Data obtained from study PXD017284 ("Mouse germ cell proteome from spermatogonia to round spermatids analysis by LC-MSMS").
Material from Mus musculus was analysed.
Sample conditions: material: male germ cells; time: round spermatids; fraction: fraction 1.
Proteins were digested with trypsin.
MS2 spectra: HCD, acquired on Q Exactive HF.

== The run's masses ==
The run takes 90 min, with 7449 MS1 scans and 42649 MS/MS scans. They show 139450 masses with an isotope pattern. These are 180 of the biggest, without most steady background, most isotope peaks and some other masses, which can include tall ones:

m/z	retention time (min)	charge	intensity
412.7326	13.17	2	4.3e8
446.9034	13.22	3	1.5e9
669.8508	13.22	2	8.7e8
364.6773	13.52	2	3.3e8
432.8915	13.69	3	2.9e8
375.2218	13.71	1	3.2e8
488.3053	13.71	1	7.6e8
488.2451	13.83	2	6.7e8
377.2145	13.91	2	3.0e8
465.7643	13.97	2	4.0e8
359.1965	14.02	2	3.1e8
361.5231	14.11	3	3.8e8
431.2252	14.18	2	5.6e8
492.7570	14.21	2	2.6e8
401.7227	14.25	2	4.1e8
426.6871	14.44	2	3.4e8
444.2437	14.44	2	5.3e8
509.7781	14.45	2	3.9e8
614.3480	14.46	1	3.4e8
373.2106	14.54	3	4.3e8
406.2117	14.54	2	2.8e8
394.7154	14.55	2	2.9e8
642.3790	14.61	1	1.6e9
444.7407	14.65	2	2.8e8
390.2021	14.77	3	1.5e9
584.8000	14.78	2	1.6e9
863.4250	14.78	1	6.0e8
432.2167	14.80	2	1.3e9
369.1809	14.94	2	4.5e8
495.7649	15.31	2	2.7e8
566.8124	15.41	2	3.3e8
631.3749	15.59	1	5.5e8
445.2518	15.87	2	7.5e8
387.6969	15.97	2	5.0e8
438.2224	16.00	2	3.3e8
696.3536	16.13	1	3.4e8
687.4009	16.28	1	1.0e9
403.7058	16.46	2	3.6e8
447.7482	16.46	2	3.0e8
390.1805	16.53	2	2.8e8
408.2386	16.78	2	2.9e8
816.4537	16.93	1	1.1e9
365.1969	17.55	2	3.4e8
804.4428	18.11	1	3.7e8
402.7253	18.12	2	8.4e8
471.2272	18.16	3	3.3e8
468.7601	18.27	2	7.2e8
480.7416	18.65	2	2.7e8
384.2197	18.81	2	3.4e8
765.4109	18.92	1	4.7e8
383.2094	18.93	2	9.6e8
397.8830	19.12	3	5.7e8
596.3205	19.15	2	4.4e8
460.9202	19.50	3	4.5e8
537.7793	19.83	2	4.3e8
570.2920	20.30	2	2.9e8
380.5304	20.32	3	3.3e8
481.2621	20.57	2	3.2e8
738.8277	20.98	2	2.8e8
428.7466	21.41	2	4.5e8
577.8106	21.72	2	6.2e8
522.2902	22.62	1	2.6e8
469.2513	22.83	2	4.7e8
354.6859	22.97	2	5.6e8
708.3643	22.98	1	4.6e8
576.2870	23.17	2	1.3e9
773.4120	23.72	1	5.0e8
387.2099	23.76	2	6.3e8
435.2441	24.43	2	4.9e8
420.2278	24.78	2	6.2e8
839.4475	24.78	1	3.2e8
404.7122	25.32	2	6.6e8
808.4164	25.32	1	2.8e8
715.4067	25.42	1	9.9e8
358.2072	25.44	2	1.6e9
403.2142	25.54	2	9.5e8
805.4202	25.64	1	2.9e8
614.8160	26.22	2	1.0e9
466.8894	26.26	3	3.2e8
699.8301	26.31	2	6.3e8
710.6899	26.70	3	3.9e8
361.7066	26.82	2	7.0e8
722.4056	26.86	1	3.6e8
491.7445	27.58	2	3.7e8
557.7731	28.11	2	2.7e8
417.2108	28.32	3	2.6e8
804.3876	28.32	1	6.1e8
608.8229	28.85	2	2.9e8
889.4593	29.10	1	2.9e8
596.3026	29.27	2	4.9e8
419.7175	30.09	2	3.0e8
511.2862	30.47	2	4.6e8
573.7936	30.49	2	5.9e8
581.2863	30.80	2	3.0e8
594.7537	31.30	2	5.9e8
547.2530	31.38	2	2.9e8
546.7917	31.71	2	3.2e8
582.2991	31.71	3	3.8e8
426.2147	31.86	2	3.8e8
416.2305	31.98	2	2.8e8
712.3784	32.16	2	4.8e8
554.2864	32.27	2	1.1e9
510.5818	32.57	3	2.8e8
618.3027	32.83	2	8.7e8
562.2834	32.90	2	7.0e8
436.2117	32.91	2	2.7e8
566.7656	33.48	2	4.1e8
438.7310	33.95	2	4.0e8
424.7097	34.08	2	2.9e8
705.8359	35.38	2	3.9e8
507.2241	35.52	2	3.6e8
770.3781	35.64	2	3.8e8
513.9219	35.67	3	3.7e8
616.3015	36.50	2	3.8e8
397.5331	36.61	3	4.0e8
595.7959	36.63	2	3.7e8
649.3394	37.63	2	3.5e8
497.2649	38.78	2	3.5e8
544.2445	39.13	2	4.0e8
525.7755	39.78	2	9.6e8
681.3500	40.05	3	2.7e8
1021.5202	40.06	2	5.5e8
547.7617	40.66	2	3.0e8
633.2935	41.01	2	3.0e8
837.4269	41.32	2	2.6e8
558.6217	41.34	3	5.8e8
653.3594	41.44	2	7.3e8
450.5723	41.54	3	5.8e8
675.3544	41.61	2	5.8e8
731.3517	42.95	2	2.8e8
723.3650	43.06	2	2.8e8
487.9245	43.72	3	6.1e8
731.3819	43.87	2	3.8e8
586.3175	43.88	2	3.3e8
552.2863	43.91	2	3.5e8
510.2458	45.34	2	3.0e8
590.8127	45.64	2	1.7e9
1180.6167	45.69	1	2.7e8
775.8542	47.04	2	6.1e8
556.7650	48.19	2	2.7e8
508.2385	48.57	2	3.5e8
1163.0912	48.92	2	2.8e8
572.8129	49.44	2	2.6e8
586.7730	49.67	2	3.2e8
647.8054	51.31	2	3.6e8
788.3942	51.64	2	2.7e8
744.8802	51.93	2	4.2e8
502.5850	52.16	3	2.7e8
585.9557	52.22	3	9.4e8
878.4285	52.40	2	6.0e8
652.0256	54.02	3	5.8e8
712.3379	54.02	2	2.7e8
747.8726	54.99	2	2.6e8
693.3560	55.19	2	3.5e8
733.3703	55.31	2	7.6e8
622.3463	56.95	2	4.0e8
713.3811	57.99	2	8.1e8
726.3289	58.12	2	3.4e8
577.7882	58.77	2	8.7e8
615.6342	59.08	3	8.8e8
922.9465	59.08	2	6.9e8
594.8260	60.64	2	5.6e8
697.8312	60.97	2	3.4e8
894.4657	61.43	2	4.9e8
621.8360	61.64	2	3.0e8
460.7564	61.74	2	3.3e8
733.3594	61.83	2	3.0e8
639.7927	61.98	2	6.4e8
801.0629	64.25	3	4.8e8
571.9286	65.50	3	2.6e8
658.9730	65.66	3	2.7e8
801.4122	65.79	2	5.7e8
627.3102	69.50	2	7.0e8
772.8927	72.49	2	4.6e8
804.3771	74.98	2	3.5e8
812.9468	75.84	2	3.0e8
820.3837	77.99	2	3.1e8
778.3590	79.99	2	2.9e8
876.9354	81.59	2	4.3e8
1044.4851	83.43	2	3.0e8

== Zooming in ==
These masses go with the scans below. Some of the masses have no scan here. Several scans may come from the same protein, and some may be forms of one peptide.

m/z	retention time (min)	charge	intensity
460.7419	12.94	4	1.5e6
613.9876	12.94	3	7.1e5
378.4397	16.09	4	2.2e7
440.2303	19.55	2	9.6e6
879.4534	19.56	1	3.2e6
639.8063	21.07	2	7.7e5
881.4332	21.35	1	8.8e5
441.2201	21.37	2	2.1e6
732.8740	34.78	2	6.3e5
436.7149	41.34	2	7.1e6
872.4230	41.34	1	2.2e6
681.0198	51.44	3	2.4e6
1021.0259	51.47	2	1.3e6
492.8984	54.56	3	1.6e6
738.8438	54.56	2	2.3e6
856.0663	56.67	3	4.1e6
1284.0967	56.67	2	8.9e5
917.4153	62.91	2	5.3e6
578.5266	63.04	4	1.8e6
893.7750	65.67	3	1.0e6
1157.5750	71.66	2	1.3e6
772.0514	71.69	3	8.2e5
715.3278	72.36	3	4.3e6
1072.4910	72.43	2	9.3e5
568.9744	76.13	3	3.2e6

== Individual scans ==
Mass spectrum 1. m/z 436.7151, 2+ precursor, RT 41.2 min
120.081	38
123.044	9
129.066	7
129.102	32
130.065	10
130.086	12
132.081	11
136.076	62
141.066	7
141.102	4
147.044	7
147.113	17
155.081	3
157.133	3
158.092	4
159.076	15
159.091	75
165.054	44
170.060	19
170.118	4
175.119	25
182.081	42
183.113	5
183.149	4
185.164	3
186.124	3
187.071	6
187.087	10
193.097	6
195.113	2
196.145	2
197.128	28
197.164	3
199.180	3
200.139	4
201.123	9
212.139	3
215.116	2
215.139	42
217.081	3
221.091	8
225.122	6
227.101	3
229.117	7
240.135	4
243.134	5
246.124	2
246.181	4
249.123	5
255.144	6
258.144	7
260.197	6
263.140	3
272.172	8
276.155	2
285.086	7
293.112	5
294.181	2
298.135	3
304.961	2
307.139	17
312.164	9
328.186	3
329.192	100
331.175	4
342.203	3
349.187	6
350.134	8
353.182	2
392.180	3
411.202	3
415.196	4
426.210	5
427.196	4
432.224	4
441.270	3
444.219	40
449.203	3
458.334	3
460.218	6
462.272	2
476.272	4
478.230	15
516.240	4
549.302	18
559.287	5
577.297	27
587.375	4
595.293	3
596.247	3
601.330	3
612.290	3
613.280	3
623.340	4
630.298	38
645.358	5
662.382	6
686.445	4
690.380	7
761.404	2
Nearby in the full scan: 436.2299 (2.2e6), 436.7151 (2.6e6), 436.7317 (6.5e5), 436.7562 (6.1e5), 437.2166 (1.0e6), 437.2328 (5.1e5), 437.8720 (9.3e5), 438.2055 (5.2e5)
Putative peptide: ELWDGPR
Posterior probability: 99%
Protein: Xaa-Pro aminopeptidase 3 (Xpnpep3, B7ZMP1)
Fragment annotation: y1 (175.119); y2 (272.172); y3 (329.192); y4 (444.219); y5 (630.298); b2 (243.134); y1-NH3 (158.092); y2-NH3 (255.144); y3-NH3 (312.164); y4-H2O (426.210); y4-NH3 (427.196); y5-H2O (612.290); y5-NH3²⁺ (307.139); b2-H2O (225.122); b3-H2O (411.202); a2 (215.139); int LWD (415.196); immonium W (159.091)

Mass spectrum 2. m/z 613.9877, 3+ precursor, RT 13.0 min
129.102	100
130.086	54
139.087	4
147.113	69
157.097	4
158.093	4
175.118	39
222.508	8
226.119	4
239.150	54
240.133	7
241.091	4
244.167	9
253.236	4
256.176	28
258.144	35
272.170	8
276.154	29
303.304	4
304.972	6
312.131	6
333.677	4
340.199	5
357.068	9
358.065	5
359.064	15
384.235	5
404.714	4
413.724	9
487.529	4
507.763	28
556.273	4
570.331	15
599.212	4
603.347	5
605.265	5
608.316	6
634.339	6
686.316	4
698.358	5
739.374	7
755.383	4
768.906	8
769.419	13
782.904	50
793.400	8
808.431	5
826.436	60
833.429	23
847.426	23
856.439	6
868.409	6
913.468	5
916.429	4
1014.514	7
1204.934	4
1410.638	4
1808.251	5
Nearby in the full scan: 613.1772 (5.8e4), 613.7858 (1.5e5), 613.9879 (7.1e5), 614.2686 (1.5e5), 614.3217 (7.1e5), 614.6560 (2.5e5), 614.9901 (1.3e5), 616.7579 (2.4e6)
Putative peptide: VRPTKEDTSPRPAEEK
Posterior probability: 90%
Protein: Testis-specific H1 histone (H1-7, Q8CJI4)
Fragment annotation: y1 (147.113); y2 (276.154); y8 (913.468); b2 (256.176); b7 (826.436); b7²⁺ (413.724); b9 (1014.514); b9²⁺ (507.763); b11²⁺ (634.339); b14²⁺ (782.904); b15²⁺ (847.426); y1-H2O (129.102); y1-NH3 (130.086); y2-H2O (258.144); y10-H2O²⁺ (556.273); b2-NH3 (239.150); b7-H2O (808.431); b7-H2O²⁺ (404.714); parent-NH3³⁺ (608.316)

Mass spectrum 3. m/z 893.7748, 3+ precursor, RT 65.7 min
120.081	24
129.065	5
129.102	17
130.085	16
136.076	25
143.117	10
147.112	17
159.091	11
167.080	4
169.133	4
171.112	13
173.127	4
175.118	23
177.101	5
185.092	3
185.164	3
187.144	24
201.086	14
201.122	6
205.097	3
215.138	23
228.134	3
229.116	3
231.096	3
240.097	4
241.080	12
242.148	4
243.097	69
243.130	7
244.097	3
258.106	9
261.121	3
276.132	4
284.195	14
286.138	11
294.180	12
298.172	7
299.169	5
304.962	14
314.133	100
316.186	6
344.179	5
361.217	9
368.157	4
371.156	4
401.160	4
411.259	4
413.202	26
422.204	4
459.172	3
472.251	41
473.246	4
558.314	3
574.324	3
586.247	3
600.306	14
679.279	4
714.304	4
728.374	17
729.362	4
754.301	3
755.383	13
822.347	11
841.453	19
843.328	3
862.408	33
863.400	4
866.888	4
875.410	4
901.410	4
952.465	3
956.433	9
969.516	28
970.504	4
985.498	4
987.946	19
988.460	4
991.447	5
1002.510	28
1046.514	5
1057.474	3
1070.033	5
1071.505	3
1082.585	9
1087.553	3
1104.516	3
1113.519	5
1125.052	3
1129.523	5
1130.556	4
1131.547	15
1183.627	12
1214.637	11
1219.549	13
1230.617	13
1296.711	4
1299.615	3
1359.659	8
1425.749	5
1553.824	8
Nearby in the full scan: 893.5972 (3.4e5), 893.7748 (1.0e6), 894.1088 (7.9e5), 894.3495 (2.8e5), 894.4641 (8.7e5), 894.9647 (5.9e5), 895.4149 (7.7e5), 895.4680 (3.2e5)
Putative peptide: [+42.0106]-AEAVQPSGESQGAELTIQIQQPAER
Posterior probability: 99%
Protein: Testis-specific H1 histone (H1-7, Q8CJI4)
Fragment annotation: y1 (175.118); y4 (472.251); y5 (600.306); y6 (728.374); y7 (841.453); y8 (969.516); y9 (1082.585); y10 (1183.627); y11 (1296.711); y12 (1425.749); y14 (1553.824); y20²⁺ (1070.033); b2 (243.097); b3 (314.133); b4 (413.202); y21-H2O²⁺ (1125.052); a3 (286.138); int GAE-H2O (240.097); int GAE (258.106); int AVQ (299.169); int ELT (344.179); int PSGE (371.156); int PSGESQ (586.247)

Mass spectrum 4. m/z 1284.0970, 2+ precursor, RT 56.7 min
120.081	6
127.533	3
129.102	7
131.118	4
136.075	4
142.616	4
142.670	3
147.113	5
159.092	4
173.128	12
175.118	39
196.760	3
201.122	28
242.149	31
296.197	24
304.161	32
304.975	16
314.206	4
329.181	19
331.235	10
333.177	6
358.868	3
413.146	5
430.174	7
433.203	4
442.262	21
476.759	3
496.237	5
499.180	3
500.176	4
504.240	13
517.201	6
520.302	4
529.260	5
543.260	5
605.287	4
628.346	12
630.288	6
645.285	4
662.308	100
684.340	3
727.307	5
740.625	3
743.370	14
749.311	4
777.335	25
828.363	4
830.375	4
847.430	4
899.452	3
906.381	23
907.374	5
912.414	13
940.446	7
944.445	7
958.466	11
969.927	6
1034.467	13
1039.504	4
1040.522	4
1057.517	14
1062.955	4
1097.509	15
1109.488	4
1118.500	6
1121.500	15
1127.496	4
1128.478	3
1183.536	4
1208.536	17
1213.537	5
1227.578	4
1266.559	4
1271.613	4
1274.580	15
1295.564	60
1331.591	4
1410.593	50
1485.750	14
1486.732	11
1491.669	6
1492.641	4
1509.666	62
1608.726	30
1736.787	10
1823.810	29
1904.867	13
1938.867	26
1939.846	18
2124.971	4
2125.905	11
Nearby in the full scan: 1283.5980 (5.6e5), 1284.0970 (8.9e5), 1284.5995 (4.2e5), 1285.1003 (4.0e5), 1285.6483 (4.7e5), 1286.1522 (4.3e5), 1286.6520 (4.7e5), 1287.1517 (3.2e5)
Putative peptide: ISLQWDSQVVDSSSKEDGTAEER isolated at M+1
Posterior probability: 99%
Protein: GPI-anchor transamidase (Pigk, Q9CXY9)
Fragment annotation: y1 (175.118); y2 (304.161); y3 (433.203); y4 (504.240); y5 (605.287); y6 (662.308); y7 (777.335); y8 (906.381); y9 (1034.467); y10 (1121.500); y11 (1208.536); y12 (1295.564); y13 (1410.593); y14 (1509.666); y15 (1608.726); y16 (1736.787); y17 (1823.810); y17²⁺ (912.414); y18 (1938.867); y18²⁺ (969.927); y19²⁺ (1062.955); y21²⁺ (1183.536); b2 (201.122); b3 (314.206); b4 (442.262); b5 (628.346); b6 (743.370); b8 (958.466); b9 (1057.517); b11 (1271.613); b17 (1904.867); y6-NH3 (645.285); y14-H2O (1491.669); y14-NH3 (1492.641); b3-H2O (296.197); b8-H2O (940.446); b9-H2O (1039.504); a2 (173.128); parent-H2O²⁺ (1274.580); int LQ (242.149); int SLQ (329.181); int QWD (430.174); int QWDS (517.201); immonium W (159.092)

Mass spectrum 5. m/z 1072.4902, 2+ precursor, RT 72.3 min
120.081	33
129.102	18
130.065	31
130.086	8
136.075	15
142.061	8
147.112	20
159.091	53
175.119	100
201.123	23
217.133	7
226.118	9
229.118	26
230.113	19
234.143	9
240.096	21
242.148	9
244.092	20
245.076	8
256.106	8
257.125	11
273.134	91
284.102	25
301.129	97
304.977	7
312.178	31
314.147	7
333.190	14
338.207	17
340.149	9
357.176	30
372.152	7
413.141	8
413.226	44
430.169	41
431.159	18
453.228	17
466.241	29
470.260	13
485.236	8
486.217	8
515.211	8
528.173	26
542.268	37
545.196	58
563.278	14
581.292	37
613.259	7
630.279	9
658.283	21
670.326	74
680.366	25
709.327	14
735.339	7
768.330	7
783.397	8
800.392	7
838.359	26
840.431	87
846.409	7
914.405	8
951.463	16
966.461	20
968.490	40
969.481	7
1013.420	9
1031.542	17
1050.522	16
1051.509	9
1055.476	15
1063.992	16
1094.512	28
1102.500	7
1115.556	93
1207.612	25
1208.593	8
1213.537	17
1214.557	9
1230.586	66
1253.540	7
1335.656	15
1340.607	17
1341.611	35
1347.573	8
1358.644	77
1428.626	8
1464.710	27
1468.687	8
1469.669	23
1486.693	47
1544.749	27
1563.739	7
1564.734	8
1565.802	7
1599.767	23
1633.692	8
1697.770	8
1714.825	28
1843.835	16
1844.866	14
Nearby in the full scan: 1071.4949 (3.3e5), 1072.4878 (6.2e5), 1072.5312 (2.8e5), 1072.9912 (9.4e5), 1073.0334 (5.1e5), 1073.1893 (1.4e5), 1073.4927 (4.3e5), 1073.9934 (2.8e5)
Putative peptide: NWEDLQQDFQGIQETHR
Posterior probability: 99%
Protein: Transmembrane protein 120A (Tmem120a, Q8C1E7)
Fragment annotation: y1 (175.119); y2 (312.178); y3 (413.226); y4 (542.268); y5 (670.326); y7 (840.431); y8 (968.490); y9 (1115.556); y10 (1230.586); y11 (1358.644); y12 (1486.693); y13 (1599.767); y13²⁺ (800.392); y14 (1714.825); y15 (1843.835); b2 (301.129); b3 (430.169); b4 (545.196); b5 (658.283); b7 (914.405); y8-NH3 (951.463); y11-NH3 (1341.611); y12-H2O (1468.687); y12-NH3 (1469.669); y12-NH3²⁺ (735.339); y14-NH3 (1697.770); b2-NH3 (284.102); b3-NH3 (413.141); b4-NH3 (528.173); b6-H2O (768.330); a2 (273.134); parent-NH3²⁺ (1063.992); int DL-CO (201.123); int DL (229.118); int LQ (242.148); int QD (244.092); int ED (245.076); int QQ (257.125); int DLQ (357.176); int QQD (372.152); int WED (431.159); int DLQQ (485.236); int EDLQ (486.217); immonium F (120.081); immonium W (159.091)

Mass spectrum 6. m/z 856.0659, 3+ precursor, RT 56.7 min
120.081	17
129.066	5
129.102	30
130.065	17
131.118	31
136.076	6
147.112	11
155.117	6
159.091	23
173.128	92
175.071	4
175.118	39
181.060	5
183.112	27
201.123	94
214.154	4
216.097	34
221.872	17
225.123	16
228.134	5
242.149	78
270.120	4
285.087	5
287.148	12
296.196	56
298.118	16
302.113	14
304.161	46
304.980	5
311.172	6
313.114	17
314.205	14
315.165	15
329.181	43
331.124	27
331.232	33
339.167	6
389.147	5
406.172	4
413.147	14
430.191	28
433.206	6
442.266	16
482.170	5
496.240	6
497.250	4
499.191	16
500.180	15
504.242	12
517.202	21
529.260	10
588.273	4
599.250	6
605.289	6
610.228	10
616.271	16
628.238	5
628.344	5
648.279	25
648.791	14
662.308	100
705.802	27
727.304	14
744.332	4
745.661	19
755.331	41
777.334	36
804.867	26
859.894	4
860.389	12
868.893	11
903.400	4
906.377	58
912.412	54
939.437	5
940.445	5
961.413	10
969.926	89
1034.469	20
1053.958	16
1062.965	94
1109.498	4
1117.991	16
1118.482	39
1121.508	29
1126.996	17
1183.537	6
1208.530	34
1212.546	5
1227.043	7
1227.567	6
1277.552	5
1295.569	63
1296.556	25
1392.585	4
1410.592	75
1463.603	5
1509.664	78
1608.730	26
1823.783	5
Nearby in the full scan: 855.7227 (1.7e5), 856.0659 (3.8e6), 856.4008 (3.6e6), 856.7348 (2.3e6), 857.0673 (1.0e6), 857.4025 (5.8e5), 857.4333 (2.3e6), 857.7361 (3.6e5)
Putative peptide: ISLQWDSQVVDSSSKEDGTAEER
Posterior probability: 99%
Protein: GPI-anchor transamidase (Pigk, Q9CXY9)
Fragment annotation: y1 (175.118); y2 (304.161); y3 (433.206); y4 (504.242); y5 (605.289); y6 (662.308); y7 (777.334); y8 (906.377); y9 (1034.469); y10 (1121.508); y11 (1208.530); y12 (1295.569); y12²⁺ (648.279); y13 (1410.592); y13²⁺ (705.802); y14 (1509.664); y14²⁺ (755.331); y15 (1608.730); y15²⁺ (804.867); y16²⁺ (868.893); y17²⁺ (912.412); y18²⁺ (969.926); y19²⁺ (1062.965); y20²⁺ (1126.996); y21²⁺ (1183.537); y22²⁺ (1227.043); b2 (201.123); b3 (314.205); b4 (442.266); b5 (628.344); y12-H2O (1277.552); y13-H2O (1392.585); y16-H2O²⁺ (859.894); y16-NH3²⁺ (860.389); y17-H2O²⁺ (903.400); y18-NH3²⁺ (961.413); y19-H2O²⁺ (1053.958); y20-H2O²⁺ (1117.991); y20-NH3²⁺ (1118.482); b2-H2O (183.112); b3-H2O (296.196); b8-H2O (940.445); a2 (173.128); int SS (175.071); int LQ-CO (214.154); int SQ (216.097); int QV (228.134); int LQ (242.149); int WD (302.113); int SLQ-H2O (311.172); int DSQ-H2O (313.114); int SQV (315.165); int SLQ (329.181); int DSQ (331.124); int WDS (389.147); int DSQV (430.191); int QWDS (517.202); immonium W (159.091)

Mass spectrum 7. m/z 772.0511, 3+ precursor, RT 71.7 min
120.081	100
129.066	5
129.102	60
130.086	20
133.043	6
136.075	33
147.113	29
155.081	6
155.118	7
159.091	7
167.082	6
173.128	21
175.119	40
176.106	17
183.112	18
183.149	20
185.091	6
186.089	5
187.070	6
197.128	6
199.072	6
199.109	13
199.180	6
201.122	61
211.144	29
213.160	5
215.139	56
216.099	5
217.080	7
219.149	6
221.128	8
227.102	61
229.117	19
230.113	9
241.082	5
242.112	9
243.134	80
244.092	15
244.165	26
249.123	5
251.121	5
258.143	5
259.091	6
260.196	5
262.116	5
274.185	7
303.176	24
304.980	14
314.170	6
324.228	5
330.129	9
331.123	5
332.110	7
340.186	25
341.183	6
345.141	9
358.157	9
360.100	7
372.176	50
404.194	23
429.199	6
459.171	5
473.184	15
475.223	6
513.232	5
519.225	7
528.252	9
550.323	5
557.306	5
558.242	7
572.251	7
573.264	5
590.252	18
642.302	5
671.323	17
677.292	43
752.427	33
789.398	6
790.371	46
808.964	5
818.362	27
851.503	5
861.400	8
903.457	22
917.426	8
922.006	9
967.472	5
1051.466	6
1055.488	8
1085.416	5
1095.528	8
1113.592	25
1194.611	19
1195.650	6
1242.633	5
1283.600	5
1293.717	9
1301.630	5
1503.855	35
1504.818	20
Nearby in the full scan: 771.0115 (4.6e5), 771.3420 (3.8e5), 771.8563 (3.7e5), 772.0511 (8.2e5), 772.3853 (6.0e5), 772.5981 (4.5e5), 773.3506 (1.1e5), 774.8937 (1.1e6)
Putative peptide: IEDDVVVTQDSPLILSADC[+57.0215]PK
Posterior probability: 99%
Protein: Xaa-Pro aminopeptidase 3 (Xpnpep3, B7ZMP1)
Fragment annotation: y1 (147.113); y2 (244.165); y3 (404.194); y4 (519.225); y5 (590.252); y6 (677.292); y7 (790.371); y8 (903.457); y10 (1113.592); y10²⁺ (557.306); b2 (243.134); b3 (358.157); b4 (473.184); b5 (572.251); b6 (671.323); y1-H2O (129.102); y1-NH3 (130.086); a2 (215.139); int DVV (314.170); int PLI (324.228); int DDV (330.129); int QDS (331.123); int TQD (345.141); int EDD (360.100); int DDVV (429.199); int EDDV (459.171); immonium C(cam) (133.043)

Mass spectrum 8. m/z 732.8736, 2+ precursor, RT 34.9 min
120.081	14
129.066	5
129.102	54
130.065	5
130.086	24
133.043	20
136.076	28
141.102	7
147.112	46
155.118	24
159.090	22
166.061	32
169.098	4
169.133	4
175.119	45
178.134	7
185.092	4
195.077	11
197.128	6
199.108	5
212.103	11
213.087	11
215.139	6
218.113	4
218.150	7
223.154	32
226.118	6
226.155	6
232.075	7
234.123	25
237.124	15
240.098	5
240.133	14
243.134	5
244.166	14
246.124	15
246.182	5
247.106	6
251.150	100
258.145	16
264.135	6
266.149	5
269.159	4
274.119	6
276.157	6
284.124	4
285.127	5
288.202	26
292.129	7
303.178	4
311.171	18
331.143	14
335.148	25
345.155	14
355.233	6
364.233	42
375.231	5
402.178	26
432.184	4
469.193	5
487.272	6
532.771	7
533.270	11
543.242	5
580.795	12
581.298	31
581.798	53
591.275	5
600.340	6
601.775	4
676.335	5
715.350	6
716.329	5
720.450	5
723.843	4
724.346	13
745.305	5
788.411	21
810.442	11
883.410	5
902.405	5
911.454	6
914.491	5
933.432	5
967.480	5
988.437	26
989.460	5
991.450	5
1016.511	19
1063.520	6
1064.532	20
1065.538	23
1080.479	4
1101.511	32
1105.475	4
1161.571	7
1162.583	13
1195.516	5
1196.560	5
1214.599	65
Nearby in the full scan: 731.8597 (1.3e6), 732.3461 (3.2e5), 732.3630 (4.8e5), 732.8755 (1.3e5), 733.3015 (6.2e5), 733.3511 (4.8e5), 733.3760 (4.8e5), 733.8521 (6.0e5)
Putative peptide: LHLLSRPQDGEAE
Posterior probability: 90%
Protein: Nurim (Nrm, Q8VC65)
Fragment annotation: y7 (745.305); y9 (988.437); y10 (1101.511); y11 (1214.599); y12²⁺ (676.335); b2 (251.150); b3 (364.233); b6 (720.450); a2 (223.154)

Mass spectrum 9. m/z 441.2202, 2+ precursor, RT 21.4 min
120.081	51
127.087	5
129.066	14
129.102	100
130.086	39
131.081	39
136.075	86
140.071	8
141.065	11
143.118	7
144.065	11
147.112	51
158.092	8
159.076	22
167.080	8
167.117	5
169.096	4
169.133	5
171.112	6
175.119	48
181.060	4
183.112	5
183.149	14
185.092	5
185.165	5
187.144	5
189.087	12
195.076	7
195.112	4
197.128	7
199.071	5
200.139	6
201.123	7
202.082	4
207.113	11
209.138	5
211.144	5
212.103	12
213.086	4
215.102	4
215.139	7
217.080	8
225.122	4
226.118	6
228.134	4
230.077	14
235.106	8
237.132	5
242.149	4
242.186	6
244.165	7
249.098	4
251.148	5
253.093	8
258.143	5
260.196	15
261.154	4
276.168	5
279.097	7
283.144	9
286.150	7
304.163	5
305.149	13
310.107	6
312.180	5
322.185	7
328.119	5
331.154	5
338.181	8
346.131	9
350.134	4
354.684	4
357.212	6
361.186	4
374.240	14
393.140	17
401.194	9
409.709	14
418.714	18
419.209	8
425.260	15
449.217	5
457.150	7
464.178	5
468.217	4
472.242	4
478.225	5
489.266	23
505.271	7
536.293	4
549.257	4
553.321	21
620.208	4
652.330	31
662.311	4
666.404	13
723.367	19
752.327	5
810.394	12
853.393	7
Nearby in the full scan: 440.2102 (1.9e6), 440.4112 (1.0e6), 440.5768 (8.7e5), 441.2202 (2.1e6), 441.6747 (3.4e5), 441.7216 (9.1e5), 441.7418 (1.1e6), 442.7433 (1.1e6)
Putative peptide: ASAYN[+0.9840]NLK
Posterior probability: 95%
Protein: V-type proton ATPase subunit C 1 (Atp6v1c1, Q9Z1G3)
Fragment annotation: y1 (147.112); y2 (260.196); y3 (374.240); y4 (489.266); y5 (652.330); y6 (723.367); y7 (810.394); b2 (159.076); y1-H2O (129.102); y1-NH3 (130.086); y2-H2O (242.186); y3-NH3 (357.212); y4-NH3 (472.242); b2-H2O (141.065); b3-H2O (212.103); a2 (131.081); int AYN[+0.9840] (350.134); int YN[+0.9840]N (393.140); int AYN[+0.9840]N (464.178); immonium Y (136.075)

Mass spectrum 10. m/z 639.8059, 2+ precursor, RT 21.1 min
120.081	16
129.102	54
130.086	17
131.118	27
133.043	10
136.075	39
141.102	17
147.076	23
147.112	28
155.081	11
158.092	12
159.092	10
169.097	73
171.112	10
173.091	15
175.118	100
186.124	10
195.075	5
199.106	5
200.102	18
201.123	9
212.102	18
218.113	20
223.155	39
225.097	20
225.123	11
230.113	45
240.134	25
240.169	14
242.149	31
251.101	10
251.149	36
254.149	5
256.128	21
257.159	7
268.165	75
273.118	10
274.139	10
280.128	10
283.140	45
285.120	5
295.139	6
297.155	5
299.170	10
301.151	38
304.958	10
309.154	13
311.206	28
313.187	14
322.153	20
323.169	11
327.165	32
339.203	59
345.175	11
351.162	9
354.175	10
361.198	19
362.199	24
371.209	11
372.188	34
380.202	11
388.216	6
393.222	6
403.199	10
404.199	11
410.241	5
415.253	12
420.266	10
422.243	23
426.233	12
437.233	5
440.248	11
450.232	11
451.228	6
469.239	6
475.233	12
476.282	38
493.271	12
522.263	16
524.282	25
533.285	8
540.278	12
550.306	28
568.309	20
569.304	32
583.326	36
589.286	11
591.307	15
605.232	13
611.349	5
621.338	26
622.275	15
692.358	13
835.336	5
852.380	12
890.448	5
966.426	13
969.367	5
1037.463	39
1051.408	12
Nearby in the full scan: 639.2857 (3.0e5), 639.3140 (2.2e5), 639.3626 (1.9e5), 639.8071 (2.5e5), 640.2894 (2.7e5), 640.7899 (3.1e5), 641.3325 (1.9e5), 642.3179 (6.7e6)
Putative peptide: LQANC[+57.0215]TN[+0.9840]SITR
Posterior probability: 99%
Protein: Transmembrane protein 120A (Tmem120a, Q8C1E7)
Fragment annotation: y1 (175.118); y4 (476.282); y5 (591.307); y6 (692.358); y7 (852.380); y8 (966.426); y9 (1037.463); b2 (242.149); b3 (313.187); y1-NH3 (158.092); b2-NH3 (225.123); immonium C(cam) (133.043)

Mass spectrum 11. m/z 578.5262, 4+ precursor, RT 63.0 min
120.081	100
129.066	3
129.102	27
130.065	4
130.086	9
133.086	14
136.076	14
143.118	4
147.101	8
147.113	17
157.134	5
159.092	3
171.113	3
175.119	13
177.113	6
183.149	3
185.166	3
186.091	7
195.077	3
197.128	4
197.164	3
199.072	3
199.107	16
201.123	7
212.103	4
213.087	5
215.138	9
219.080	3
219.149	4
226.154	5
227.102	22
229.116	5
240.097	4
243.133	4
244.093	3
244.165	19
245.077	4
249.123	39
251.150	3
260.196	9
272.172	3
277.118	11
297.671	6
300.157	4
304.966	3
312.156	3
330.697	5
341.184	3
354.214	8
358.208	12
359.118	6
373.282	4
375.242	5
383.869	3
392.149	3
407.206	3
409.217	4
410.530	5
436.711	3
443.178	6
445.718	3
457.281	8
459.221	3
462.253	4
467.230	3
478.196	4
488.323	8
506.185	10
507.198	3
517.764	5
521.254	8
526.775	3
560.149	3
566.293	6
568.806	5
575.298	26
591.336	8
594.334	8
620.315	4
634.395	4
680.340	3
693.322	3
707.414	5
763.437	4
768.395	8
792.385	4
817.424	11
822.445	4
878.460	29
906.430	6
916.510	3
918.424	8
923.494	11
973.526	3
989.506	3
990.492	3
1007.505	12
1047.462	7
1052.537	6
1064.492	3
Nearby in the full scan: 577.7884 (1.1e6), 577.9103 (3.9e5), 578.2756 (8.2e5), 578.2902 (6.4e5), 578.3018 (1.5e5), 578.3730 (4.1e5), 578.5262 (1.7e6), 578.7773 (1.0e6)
Putative peptide: unknown
A peptide near this m/z would explain some peaks: FEDENFILK (2+), giving y1 (147.113); y2 (260.196); b2 (277.118); y3 (373.282); y5 (634.395); y6 (763.437); y7 (878.460); y8 (1007.505)

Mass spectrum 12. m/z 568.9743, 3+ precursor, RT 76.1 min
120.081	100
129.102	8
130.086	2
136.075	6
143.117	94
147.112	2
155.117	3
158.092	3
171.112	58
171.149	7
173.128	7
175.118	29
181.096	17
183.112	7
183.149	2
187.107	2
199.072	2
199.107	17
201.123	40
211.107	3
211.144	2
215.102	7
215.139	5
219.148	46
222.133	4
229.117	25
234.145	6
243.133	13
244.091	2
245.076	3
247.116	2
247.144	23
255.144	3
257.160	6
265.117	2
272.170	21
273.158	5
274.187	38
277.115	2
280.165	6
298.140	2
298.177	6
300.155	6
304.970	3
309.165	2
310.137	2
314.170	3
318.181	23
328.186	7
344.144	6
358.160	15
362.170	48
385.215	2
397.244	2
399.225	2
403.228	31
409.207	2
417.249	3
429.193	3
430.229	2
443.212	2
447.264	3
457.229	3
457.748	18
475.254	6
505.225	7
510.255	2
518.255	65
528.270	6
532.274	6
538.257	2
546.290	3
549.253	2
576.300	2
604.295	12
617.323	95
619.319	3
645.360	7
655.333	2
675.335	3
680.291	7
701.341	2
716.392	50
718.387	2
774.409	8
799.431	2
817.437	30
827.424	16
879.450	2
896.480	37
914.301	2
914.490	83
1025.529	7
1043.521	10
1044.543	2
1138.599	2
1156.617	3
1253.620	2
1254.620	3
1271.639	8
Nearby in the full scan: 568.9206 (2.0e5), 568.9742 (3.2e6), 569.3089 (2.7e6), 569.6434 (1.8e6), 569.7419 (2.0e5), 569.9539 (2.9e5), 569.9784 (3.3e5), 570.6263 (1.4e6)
Putative peptide: no peptide assigned

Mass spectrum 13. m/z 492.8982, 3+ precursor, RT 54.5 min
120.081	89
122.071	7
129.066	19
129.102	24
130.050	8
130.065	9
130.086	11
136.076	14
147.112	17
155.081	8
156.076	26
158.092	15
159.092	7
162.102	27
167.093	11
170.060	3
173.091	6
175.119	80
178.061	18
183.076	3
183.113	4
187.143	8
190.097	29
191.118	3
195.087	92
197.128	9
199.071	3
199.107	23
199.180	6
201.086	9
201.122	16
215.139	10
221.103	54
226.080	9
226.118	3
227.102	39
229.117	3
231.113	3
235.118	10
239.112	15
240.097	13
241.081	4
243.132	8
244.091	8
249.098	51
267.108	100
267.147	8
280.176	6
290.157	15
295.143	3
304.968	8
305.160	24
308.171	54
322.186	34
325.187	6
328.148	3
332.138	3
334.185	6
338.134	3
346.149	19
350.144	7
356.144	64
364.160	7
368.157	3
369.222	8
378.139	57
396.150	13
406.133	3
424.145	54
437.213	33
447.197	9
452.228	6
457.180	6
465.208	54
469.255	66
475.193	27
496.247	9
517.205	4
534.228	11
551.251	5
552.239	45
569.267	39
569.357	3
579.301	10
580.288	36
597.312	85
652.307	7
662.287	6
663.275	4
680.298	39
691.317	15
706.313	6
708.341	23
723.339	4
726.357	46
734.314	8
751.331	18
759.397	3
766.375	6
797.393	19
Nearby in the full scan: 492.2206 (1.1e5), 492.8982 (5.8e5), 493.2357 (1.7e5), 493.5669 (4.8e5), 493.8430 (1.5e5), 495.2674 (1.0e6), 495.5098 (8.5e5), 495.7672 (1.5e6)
Putative peptide: GHIEDQAEQFFR
Posterior probability: 99%
Protein: GPI-anchor transamidase (Pigk, Q9CXY9)
Fragment annotation: y1 (175.119); y2 (322.186); y3 (469.255); y4 (597.312); y5 (726.357); y6 (797.393); b2 (195.087); b3 (308.171); b4 (437.213); b5 (552.239); b6 (680.298); b7 (751.331); y1-NH3 (158.092); y2-NH3 (305.160); y3-NH3 (452.228); y4-H2O (579.301); y4-NH3 (580.288); y5-H2O (708.341); b3-H2O (290.157); b5-H2O (534.228); b6-H2O (662.287); b6-NH3 (663.275); b6-NH3²⁺ (332.138); b7-NH3 (734.314); a2 (167.093); a3 (280.176); a6 (652.307); a7 (723.339); int AE-CO (173.091); int AE-H2O (183.076); int AE (201.086); int IE-CO (215.139); int IE (243.132); int DQ (244.091); int FF-CO (267.147); int FF (295.143); immonium F (120.081)

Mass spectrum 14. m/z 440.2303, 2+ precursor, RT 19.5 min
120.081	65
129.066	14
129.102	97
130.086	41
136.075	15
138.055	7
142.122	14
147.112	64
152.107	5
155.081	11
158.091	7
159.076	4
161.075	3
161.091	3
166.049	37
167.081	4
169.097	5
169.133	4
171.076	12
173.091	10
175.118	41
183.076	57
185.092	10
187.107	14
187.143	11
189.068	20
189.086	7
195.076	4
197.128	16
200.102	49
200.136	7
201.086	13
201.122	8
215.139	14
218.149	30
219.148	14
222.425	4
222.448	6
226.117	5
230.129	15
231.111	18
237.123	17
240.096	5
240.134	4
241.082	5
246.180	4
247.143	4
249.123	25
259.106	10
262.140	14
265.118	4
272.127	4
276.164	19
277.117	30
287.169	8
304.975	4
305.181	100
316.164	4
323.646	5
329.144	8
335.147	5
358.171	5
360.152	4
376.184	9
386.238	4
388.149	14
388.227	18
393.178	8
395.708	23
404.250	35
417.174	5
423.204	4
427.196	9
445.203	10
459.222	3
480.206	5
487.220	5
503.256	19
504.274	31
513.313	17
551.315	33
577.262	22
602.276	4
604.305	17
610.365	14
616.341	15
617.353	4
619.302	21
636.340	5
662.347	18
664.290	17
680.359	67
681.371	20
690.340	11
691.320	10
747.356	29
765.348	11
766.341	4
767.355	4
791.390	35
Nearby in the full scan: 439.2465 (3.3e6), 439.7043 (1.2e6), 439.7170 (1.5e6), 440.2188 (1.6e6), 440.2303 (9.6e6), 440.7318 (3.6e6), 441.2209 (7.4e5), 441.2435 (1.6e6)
Putative peptide: AQEFVSAK
Posterior probability: 99%
Protein: Testis-specific H1 histone (H1-7, Q8CJI4)
Fragment annotation: y1 (147.112); y2 (218.149); y3 (305.181); y4 (404.250); y5 (551.315); y5²⁺ (276.164); y6 (680.359); b2 (200.102); b3 (329.144); y1-H2O (129.102); y1-NH3 (130.086); y2-NH3 (201.122); y3-H2O (287.169); y4-H2O (386.238); y6-H2O (662.347); y7-NH3 (791.390); y7-H2O²⁺ (395.708); b2-NH3 (183.076); int SA (159.076); int VS-H2O (169.097); int VS (187.107); int FV-CO (219.148); int FV (247.143); int EF-CO (249.123); int EF-H2O (259.106); int EF (277.117); int EFV (376.184); immonium F (120.081)

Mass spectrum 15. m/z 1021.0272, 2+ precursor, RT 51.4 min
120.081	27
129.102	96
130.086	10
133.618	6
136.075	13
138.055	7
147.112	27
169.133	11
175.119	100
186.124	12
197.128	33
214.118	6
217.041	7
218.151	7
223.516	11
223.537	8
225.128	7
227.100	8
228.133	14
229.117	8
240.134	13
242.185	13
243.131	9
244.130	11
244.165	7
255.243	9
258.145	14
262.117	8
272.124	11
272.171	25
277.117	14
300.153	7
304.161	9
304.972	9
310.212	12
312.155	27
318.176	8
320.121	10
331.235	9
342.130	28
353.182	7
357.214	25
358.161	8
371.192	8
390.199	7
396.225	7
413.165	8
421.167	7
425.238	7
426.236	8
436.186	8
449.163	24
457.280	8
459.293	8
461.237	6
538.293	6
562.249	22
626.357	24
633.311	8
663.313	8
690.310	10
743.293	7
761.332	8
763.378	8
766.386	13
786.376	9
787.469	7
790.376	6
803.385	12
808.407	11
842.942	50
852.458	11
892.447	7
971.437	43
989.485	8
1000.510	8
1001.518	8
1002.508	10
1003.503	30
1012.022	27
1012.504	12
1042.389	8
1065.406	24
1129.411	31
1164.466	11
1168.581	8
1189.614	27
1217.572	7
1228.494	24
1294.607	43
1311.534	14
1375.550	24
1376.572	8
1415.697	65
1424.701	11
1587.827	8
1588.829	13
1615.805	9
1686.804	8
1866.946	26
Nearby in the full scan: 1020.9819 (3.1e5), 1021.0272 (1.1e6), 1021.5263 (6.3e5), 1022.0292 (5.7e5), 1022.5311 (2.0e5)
Putative peptide: VQELRPESGEEAVTLVER
Posterior probability: 99%
Protein: Zinc finger protein 263 (Znf263, Q8CF60)
Fragment annotation: y1 (175.119); y2 (304.161); y7 (787.469); y11 (1189.614); y13 (1415.697); y15²⁺ (842.942); b2 (228.133); b5 (626.357); b7 (852.458); b12²⁺ (663.313); b13 (1424.701); b14²⁺ (763.378); b17 (1866.946); parent-H2O²⁺ (1012.022); int EAV (300.153); int QEL-H2O (353.182); int QEL (371.192)

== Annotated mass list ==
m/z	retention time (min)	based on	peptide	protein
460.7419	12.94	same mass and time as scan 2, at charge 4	VRPTKEDTSPRPAEEK	H1-7
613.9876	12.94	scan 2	VRPTKEDTSPRPAEEK	H1-7
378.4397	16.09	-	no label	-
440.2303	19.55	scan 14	AQEFVSAK	H1-7
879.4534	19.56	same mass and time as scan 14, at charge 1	AQEFVSAK	H1-7
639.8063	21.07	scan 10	LQANC[+57.0215]TN[+0.9840]SITR	Tmem120a
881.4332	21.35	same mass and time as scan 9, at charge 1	ASAYN[+0.9840]NLK	Atp6v1c1
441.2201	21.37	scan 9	ASAYN[+0.9840]NLK	Atp6v1c1
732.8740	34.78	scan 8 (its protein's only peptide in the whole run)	LHLLSRPQDGEAE	Nrm (rests on one peptide)
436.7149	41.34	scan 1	ELWDGPR	Xpnpep3
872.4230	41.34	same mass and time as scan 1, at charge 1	ELWDGPR	Xpnpep3
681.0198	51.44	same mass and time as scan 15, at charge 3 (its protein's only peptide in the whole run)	VQELRPESGEEAVTLVER	Znf263 (rests on one peptide)
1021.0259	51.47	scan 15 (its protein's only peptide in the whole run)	VQELRPESGEEAVTLVER	Znf263 (rests on one peptide)
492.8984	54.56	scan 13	GHIEDQAEQFFR	Pigk
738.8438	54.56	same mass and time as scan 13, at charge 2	GHIEDQAEQFFR	Pigk
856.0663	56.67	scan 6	ISLQWDSQVVDSSSKEDGTAEER	Pigk
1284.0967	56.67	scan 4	ISLQWDSQVVDSSSKEDGTAEER isolated at M+1	Pigk
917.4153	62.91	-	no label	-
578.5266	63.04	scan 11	no label	-
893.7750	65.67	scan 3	[+42.0106]-AEAVQPSGESQGAELTIQIQQPAER	H1-7
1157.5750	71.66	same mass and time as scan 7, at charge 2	IEDDVVVTQDSPLILSADC[+57.0215]PK	Xpnpep3
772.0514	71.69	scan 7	IEDDVVVTQDSPLILSADC[+57.0215]PK	Xpnpep3
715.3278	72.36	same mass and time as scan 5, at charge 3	NWEDLQQDFQGIQETHR	Tmem120a
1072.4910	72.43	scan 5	NWEDLQQDFQGIQETHR	Tmem120a
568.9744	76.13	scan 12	no label	-

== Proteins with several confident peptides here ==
- Scans 1 and 7: 2 peptides of Xaa-Pro aminopeptidase 3 (Xpnpep3, B7ZMP1). These scans cover residues 161-167 and 473-493 of its 506 residues.
- Scans 2, 3 and 14: 3 peptides of Testis-specific H1 histone (H1-7, Q8CJI4). These scans cover residues 2-26, 285-292 and 329-344 of its 398 residues.
- Scans 4, 6 and 13: 2 peptides of GPI-anchor transamidase (Pigk, Q9CXY9). These scans cover residues 28-39 and 317-339 of its 395 residues.
- Scans 5 and 10: 2 peptides of Transmembrane protein 120A (Tmem120a, Q8C1E7). These scans cover residues 15-31 and 43-53 of its 343 residues.